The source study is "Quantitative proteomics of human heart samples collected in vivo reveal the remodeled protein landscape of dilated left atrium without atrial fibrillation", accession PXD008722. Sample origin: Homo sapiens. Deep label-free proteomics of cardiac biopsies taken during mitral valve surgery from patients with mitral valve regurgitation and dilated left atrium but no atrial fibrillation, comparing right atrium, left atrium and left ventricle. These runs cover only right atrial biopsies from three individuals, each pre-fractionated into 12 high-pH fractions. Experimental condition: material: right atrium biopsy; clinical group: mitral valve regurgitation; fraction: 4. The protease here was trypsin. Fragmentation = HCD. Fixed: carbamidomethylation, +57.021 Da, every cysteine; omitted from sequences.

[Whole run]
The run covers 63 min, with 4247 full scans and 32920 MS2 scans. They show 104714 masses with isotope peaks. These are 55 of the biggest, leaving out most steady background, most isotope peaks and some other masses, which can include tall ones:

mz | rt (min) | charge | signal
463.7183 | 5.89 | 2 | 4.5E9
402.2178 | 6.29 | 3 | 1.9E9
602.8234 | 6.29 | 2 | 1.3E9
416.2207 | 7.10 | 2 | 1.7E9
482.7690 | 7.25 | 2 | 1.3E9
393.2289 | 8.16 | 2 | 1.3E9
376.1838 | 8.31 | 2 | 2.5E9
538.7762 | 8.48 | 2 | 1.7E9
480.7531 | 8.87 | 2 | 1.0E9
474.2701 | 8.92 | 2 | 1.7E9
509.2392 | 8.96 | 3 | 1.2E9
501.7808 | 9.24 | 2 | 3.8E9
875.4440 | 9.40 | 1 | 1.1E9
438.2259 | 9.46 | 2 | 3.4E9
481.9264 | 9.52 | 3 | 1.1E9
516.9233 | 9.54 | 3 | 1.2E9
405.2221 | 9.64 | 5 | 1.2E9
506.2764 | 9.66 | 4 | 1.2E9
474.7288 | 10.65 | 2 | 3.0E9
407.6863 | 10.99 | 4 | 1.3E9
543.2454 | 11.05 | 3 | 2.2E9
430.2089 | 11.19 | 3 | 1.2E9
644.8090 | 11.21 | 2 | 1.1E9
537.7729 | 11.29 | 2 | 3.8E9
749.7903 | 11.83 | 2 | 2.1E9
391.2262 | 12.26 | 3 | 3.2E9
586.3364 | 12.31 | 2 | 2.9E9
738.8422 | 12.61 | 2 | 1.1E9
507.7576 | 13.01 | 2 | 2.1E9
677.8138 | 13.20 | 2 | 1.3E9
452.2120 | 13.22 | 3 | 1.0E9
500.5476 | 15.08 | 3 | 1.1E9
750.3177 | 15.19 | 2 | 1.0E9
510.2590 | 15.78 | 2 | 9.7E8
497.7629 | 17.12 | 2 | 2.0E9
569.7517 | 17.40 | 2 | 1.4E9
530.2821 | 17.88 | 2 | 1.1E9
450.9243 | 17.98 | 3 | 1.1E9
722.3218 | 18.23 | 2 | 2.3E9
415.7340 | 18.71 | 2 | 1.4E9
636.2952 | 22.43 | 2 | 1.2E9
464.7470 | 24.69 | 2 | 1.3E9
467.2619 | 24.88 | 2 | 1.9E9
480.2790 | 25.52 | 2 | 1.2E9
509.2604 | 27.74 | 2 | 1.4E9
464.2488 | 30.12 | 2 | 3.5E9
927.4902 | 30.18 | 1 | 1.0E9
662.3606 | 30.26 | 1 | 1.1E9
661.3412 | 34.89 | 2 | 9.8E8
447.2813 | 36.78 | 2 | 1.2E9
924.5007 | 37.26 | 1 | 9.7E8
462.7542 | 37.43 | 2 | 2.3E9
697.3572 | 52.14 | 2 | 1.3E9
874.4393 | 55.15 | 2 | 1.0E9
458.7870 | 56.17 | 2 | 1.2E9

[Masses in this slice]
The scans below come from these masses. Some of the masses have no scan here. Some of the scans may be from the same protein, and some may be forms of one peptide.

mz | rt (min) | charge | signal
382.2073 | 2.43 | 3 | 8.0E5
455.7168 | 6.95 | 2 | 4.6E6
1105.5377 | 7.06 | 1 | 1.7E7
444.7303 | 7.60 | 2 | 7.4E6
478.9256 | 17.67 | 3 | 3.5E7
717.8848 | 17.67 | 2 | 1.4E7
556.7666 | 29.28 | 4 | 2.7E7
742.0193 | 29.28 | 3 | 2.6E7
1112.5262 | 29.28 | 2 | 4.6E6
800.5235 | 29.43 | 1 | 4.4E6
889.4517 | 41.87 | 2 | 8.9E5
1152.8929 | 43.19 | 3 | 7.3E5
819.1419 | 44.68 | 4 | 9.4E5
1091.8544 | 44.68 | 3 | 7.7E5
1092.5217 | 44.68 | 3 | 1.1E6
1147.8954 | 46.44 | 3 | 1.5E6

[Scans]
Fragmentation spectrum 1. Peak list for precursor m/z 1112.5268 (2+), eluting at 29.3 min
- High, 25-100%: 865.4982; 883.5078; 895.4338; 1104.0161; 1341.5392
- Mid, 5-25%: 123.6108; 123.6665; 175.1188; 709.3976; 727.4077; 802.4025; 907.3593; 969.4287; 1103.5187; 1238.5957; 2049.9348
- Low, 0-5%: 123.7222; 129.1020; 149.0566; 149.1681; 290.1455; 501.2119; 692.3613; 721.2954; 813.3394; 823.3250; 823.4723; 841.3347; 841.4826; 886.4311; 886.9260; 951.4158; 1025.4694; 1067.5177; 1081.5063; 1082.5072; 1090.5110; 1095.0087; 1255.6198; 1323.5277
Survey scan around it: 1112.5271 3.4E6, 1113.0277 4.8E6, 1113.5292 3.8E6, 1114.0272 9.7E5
Fragment ions: y1 +R (175.1188), y2 +D (290.1455), y7 (883.5078), y10 +PCD (1255.6198), y11^2 +K (692.3613), y13^2 +GY (802.4025), y15^2 +GE (895.4338), b8 (841.3347), b9 +K (969.4287), b12 +PCD (1341.5392), b18 (2049.9348), b18^2 (1025.4694), y7-H2O (865.4982), y10-NH3 (1238.5957), y15-H2O^2 (886.4311), y15-NH3^2 (886.9260), b8-H2O (823.3250), b9-H2O (951.4158), b12-H2O (1323.5277), a8 (813.3394), p-H2O^2 (1103.5187), p-NH3^2 (1104.0161), internal KPCD (501.2119), internal PQVIRD (709.3976)
Rank 1: FATDGEGYKPCDPQVIRDR - 90%
Source protein: Spectrin beta chain, non-erythrocytic 1 (SPTBN1, Q01082)

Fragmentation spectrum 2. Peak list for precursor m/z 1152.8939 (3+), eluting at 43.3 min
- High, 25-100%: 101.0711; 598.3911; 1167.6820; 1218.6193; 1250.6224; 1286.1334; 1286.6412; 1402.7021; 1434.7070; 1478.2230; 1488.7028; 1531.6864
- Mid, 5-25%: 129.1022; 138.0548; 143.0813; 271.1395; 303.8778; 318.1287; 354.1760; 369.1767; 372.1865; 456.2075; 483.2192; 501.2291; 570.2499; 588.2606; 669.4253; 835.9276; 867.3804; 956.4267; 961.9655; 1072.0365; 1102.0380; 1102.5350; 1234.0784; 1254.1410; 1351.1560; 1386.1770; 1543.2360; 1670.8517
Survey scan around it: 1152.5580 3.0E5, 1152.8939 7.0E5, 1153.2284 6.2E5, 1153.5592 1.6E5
Fragment ions: y6 (598.3911), y7 +A (669.4253), y12 (1167.6820), y17 (1670.8517), y17^2 (835.9276), y22^2 (1102.0380), y25^2 +PSL (1250.6224), y26^2 +A (1286.1334), y28^2 +AE (1386.1770), y29^2 +P (1434.7070), y30^2 +S (1478.2230), b2 +AA (143.0813), b3 +Q (271.1395), b4 +T (372.1865), b5 +E (501.2291), b6 +S (588.2606), b10 (956.4267), y1-H2O (129.1022), y25-CH4SO^2 (1218.6193), y26-CH4SO^2 (1254.1410), y29-CH4SO^2 (1402.7021), b4-H2O (354.1760), b5-H2O (483.2192), b6-H2O (570.2499), b9-H2O (867.3804), internal TES (318.1287), internal PAEA (369.1767), imm. Q (101.0711), y22^2+i (1102.5350), y26^2+i (1286.6412)
Rank 1: AAQTESPAEAPSLTQESSPGSM[Oxidation]DGDRAVAPAGILK selected as M+1 - 60%; or AAQTESPAEAPSLTQESSP[Oxidation]GSMDGDRAVAPAGILK selected as M+1 - 30%
The peaks do not settle the modification site.
Source protein: KN motif and ankyrin repeat domain-containing protein 3 (KANK3, Q6NY19)

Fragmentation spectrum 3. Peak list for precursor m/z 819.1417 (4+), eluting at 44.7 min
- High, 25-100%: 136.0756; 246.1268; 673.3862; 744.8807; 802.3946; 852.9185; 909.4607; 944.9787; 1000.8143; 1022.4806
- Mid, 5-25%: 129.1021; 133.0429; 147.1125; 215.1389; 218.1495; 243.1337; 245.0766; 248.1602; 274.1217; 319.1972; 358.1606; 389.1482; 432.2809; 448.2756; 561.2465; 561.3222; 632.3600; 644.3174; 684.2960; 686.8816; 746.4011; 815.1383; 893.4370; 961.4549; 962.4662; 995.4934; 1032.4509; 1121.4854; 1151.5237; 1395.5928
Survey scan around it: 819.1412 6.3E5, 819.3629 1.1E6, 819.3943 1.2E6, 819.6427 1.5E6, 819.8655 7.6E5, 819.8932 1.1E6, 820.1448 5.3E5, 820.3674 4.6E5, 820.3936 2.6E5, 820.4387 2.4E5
Fragment ions: y1 +K (147.1125), y2 +T (248.1602), y4 +SI (448.2756), y6 +PQ (673.3862), y13^2 (744.8807), y14^2 +N[Deamidated] (802.3946), y15^2 +T (852.9185), y16^2 +L (909.4607), y17^2 +A (944.9787), y25^3 (962.4662), y26^3 +D (1000.8143), b2 +CI (274.1217), b3 +D (389.1482), b5 +VR (644.3174), b8 +PGY (961.4549), b9 +C (1121.4854), b9^2 (561.2465), y1-H2O (129.1021), b11-H2O^2 (684.2960), a1 (133.0429), a2 (246.1268), internal LT (215.1389), imm. Y (136.0756)
Rank 1: CIDVRPGYCYTALTN[Deamidated]GRCSNQLPQSITK - 95%
Source protein: Fibrillin-1 (FBN1, P35555)

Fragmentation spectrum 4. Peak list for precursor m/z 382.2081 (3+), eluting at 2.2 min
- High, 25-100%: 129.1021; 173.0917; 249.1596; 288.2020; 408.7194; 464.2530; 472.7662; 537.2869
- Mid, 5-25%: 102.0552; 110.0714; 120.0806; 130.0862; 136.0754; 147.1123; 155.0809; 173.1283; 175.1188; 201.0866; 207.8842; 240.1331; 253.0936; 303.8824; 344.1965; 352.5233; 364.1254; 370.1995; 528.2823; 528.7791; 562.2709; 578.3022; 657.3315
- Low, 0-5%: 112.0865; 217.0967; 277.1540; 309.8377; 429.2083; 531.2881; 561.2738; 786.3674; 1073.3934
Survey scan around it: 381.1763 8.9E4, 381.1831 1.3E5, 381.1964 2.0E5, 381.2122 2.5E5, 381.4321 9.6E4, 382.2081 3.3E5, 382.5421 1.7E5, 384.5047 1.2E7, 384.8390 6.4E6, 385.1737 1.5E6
Fragment ions: y1 +R (175.1188), y2 +L (288.2020), y4 +NE (531.2881), y5^2 +R (344.1965), y6^2 +E (408.7194), y7^2 +K (472.7662), y8^2 +E (537.2869), b2 +AE (201.0866), b7^2 (429.2083), y7-NH3^2 (464.2530), y8-H2O^2 (528.2823), y8-NH3^2 (528.7791), a2 (173.0917), imm. E (102.0552), imm. R-NH3 (112.0865)
Rank 1: AEKERNELR - 98%
Source protein: Unconventional myosin-XVIIIa (MYO18A, Q92614)

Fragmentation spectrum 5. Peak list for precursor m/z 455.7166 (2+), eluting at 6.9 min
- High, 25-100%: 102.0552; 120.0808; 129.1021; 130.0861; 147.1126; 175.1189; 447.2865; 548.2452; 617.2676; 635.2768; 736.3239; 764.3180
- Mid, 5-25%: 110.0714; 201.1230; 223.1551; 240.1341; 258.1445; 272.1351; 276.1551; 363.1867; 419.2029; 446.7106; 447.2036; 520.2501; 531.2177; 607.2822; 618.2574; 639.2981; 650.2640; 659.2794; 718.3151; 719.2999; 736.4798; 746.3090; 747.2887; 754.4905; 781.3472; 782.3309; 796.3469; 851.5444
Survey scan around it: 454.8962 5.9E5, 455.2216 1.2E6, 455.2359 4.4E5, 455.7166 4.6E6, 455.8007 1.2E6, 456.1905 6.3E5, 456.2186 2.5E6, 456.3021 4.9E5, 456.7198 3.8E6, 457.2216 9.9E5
Fragment ions: y1 +K (147.1126), y2 +E (276.1551), y3 +S (363.1867), y5 +FE (639.2981), b2 +RD (272.1351), b3 +F (419.2029), b4 +E (548.2452), b5 +S (635.2768), b6 +E (764.3180), y1-H2O (129.1021), y1-NH3 (130.0861), y2-H2O (258.1445), b4-NH3 (531.2177), b5-H2O (617.2676), b6-H2O (746.3090), b6-NH3 (747.2887), a4 (520.2501), a5 (607.2822), a6 (736.3239), p-H2O^2 (446.7106), p-NH3^2 (447.2036), imm. E (102.0552), imm. F (120.0808)
Rank 1: RDFESEK - 99%
Source protein: Unconventional myosin-XVIIIa (MYO18A, Q92614)

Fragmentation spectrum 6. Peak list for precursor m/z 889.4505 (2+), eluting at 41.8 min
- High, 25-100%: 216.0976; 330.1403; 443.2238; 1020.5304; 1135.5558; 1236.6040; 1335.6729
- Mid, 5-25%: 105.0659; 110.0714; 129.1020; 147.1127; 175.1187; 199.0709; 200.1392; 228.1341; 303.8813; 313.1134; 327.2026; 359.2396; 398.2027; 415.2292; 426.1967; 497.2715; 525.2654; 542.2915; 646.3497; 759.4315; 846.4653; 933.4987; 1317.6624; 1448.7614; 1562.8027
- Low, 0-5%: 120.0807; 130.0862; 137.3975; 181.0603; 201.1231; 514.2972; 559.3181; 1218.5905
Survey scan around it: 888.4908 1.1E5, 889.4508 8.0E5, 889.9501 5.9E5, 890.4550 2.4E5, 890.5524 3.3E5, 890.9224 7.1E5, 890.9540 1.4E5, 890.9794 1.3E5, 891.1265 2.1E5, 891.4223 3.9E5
Fragment ions: y1 +R (175.1187), y3 +AI (359.2396), y5 +AE (559.3181), y6 +S (646.3497), y7 +L (759.4315), y8 +S (846.4653), y9 +S (933.4987), y10 +S (1020.5304), y11 +D (1135.5558), y12 +T (1236.6040), y13 +V (1335.6729), y14 +I (1448.7614), y15 +N (1562.8027), b2 +SQ (216.0976), b3 +N (330.1403), b4 +I (443.2238), b5 +V (542.2915), y12-H2O (1218.5905), y13-H2O (1317.6624), b2-NH3 (199.0709), b3-NH3 (313.1134), b4-NH3 (426.1967), b5-NH3 (525.2654), a4 (415.2292), a5 (514.2972), internal NI-CO (200.1392), internal VT (201.1231), internal NI (228.1341), internal NIV (327.2026)
Rank 1: SQNIVTDSSSLSAEAIR - 99%
Source protein: Spectrin beta chain, non-erythrocytic 1 (SPTBN1, Q01082)

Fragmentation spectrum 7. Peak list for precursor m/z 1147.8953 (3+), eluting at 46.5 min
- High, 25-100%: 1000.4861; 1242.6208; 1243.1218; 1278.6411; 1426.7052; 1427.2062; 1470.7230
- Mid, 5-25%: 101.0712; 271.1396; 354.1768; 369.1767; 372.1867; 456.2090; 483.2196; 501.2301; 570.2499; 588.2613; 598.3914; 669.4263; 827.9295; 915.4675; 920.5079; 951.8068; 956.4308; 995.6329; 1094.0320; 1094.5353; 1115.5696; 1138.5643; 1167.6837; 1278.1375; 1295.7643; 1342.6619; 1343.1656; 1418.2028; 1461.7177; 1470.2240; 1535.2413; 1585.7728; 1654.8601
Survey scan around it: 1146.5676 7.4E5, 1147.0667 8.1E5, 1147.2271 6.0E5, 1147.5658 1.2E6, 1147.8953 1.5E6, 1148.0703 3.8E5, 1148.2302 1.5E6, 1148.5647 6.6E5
Fragment ions: y6 (598.3914), y7 +A (669.4263), y10 +RAV (995.6329), y12 +GD (1167.6837), y17 (1654.8601), y17^2 (827.9295), y22^2 (1094.0320), y25^2 +PSL (1242.6208), y26^2 +A (1278.1375), y27^2 +E (1342.6619), y29^2 +PA (1426.7052), y30^2 +S (1470.2240), b3 +AAQ (271.1396), b4 +T (372.1867), b5 +E (501.2301), b6 +S (588.2613), b10 (956.4308), y29-NH3^2 (1418.2028), y30-NH3^2 (1461.7177), b4-H2O (354.1768), b5-H2O (483.2196), b6-H2O (570.2499), internal PAEA (369.1767), imm. Q (101.0712), y22^2+i (1094.5353), y25^2+i (1243.1218), y26^2+i (1278.6411), y27^2+i (1343.1656), y29^2+i (1427.2062), y30^2+i (1470.7230)
Rank 1: AAQTESPAEAPSLTQESSPGSMDGDRAVAPAGILK selected as M+2 - 90%
Source protein: KN motif and ankyrin repeat domain-containing protein 3 (KANK3, Q6NY19)

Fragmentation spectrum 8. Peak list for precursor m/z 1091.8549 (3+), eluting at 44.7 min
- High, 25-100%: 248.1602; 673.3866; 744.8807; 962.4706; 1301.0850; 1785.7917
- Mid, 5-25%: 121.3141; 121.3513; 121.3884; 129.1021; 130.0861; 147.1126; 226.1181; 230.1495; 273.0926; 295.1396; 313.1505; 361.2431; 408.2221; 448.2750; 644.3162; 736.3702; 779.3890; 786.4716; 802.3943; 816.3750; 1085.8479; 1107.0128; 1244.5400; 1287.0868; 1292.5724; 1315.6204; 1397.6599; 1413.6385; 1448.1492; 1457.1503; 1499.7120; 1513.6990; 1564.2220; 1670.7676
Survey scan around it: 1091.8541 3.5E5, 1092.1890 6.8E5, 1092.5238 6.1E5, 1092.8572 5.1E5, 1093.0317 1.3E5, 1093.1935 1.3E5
Same neutral mass as scan 3, in a different charge state and at about the same time. The peaks in common include scan 3's b5, y1, y2, y4, y6, y13^2, y14^2 and y25^3.
Fragment ions: y1 +K (147.1126), y2 +T (248.1602), y3 +I (361.2431), y4 +S (448.2750), y6 +PQ (673.3866), y7 +L (786.4716), y13^2 (744.8807), y14^2 +N[Deamidated] (802.3943), y23^2 (1315.6204), y25^3 +VR (962.4706), b5 (644.3162), b14 (1670.7676), b15 +N[Deamidated] (1785.7917), b21^2 (1244.5400), b22^2 +L (1301.0850), b24^2 +PQ (1413.6385), b25^2 +S (1457.1503), b26^2 +I (1513.6990), b27^2 +T (1564.2220), y1-H2O (129.1021), y1-NH3 (130.0861), y2-H2O (230.1495), y13-NH3^2 (736.3702), b22-NH3^2 (1292.5724), b25-H2O^2 (1448.1492), p-H2O^3 (1085.8479), internal PQ (226.1181), internal PQS-H2O (295.1396), internal PQS (313.1505)
Rank 1: CIDVRPGYCYTALTN[Deamidated]GRCSNQLPQSITK - 85%
Source protein: Fibrillin-1 (FBN1, P35555)

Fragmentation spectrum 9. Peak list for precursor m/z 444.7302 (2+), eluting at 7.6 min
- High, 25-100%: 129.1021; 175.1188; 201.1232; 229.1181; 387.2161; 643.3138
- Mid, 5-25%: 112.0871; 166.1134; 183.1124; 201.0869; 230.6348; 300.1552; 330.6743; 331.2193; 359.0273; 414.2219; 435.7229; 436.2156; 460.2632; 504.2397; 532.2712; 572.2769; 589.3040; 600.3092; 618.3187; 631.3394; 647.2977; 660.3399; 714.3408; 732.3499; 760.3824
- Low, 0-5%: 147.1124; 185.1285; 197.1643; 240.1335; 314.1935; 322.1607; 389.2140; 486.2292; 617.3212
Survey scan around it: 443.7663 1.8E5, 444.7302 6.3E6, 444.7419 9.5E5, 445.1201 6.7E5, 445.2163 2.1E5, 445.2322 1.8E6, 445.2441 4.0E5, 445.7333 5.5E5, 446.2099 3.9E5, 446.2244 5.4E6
Fragment ions: y1 +R (175.1188), y2 +R (331.2193), y3 +E (460.2632), y4 +E (589.3040), y5 +A (660.3399), y5^2 (330.6743), y6^2 +L (387.2161), b2 +DL (229.1181), b3 +A (300.1552), b6 +EER (714.3408), y2-NH3 (314.1935), y4-NH3 (572.2769), y5-NH3 (643.3138), y5-NH3^2 (322.1607), a2 (201.1232), p-H2O^2 (435.7229), p-NH3^2 (436.2156), internal LA (185.1285), internal AE (201.0869), internal AEER (486.2292), imm. R-NH3 (112.0871)
Rank 1: DLAEERR - 99%
Source protein: Spectrin beta chain, non-erythrocytic 1 (SPTBN1, Q01082)

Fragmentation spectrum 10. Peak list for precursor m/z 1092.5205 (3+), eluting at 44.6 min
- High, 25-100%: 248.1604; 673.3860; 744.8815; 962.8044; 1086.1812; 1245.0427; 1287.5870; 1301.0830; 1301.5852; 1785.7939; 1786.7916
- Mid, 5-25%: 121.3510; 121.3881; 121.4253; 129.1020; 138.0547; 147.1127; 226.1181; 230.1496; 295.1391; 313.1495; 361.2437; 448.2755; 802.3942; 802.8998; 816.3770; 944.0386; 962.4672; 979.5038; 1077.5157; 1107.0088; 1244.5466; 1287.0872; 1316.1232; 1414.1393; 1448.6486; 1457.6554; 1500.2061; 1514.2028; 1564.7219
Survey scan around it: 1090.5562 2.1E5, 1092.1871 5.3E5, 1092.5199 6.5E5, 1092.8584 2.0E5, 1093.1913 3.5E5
Fragment ions: y1 +K (147.1127), y2 +T (248.1604), y3 +I (361.2437), y4 +S (448.2755), y6 +PQ (673.3860), y13^2 (744.8815), y14^2 +N[Deamidated] (802.3942), y25^3 (962.4672), b15 (1785.7939), b21^2 (1244.5466), b22^2 +L (1301.0830), y1-H2O (129.1020), y2-H2O (230.1496), b25-NH3^2 (1448.6486), p-NH3^3 (1086.1812), internal PQS-H2O (295.1391), internal PQS (313.1495), y14^2+i (802.8998), y25^3+i (962.8044), b21^2+i (1245.0427), b22^2+i (1301.5852), b15+i (1786.7916)
Rank 1: CIDVRPGYCYTALTN[Deamidated]GRCSNQLPQSITK selected as M+2 - 90%
Source protein: Fibrillin-1 (FBN1, P35555)

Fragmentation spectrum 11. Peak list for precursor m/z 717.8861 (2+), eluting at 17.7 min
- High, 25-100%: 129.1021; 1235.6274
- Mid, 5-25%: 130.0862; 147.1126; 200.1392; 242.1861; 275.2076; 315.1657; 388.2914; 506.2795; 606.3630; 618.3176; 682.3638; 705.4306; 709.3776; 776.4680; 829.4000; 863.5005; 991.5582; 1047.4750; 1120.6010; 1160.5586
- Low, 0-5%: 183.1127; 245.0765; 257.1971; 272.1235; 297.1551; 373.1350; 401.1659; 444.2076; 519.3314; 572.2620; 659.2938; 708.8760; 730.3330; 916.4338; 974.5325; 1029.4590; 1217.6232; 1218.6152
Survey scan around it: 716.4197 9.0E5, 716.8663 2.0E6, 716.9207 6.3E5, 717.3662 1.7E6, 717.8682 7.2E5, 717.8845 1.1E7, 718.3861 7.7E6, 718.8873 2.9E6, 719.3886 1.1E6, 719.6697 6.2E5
Fragment ions: y1 +K (147.1126), y2 +K (275.2076), y3 +L (388.2914), y4 +M (519.3314), y5 +S (606.3630), y6 +V (705.4306), y7 +A (776.4680), y8 +S (863.5005), y9 +Q (991.5582), y10 +E (1120.6010), y11 +D (1235.6274), y11^2 (618.3176), y12^2 +K (682.3638), b2 +AK (200.1392), b3 +D (315.1657), b4 +E (444.2076), b5 +Q (572.2620), b6 +S (659.2938), b7 +A (730.3330), b8 +V (829.4000), b9 +S (916.4338), b10 +M (1047.4750), b11 +L (1160.5586), y1-H2O (129.1021), y1-NH3 (130.0862), y2-H2O (257.1971), y9-NH3 (974.5325), y11-H2O (1217.6232), b2-NH3 (183.1127), b3-H2O (297.1551), b10-H2O (1029.4590), p-H2O^2 (708.8760), internal LK (242.1861), internal DE (245.0765), internal DEQ (373.1350), p-H2O^2+i (709.3776)
Rank 1: AKDEQSAVSMLKK - 99%
Source protein: Spectrin beta chain, non-erythrocytic 1 (SPTBN1, Q01082)

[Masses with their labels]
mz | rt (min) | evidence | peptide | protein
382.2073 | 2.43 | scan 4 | AEKERNELR | MYO18A
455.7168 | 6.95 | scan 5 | RDFESEK | MYO18A
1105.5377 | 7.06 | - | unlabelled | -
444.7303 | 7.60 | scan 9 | DLAEERR | SPTBN1
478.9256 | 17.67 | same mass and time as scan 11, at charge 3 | AKDEQSAVSMLKK | SPTBN1
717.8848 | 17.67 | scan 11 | AKDEQSAVSMLKK | SPTBN1
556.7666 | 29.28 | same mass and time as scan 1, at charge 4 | FATDGEGYKPCDPQVIRDR | SPTBN1
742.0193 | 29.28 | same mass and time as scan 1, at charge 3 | FATDGEGYKPCDPQVIRDR | SPTBN1
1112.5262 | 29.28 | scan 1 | FATDGEGYKPCDPQVIRDR | SPTBN1
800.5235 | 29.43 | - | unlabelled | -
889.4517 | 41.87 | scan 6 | SQNIVTDSSSLSAEAIR | SPTBN1
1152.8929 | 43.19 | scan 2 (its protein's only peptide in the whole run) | AAQTESPAEAPSLTQESSPGSM[Oxidation]DGDRAVAPAGILK selected as M+1 (site uncertain) | KANK3 (rests on one peptide)
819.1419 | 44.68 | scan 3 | CIDVRPGYCYTALTN[Deamidated]GRCSNQLPQSITK | FBN1
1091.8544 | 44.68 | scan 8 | CIDVRPGYCYTALTN[Deamidated]GRCSNQLPQSITK | FBN1
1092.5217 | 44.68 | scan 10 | CIDVRPGYCYTALTN[Deamidated]GRCSNQLPQSITK selected as M+2 | FBN1
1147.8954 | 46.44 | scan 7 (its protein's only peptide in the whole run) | AAQTESPAEAPSLTQESSPGSMDGDRAVAPAGILK selected as M+2 | KANK3 (rests on one peptide)

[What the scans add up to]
- Scans 1, 6, 9 and 11: 4 peptides of Spectrin beta chain, non-erythrocytic 1 (SPTBN1, Q01082). These scans cover residues 594-612, 1548-1564, 1621-1633 and 1685-1691 of its 2364 residues.
- Scans 4 and 5: 2 peptides of Unconventional myosin-XVIIIa (MYO18A, Q92614). These scans cover residues 1273-1281 and 1646-1652 of its 2054 residues.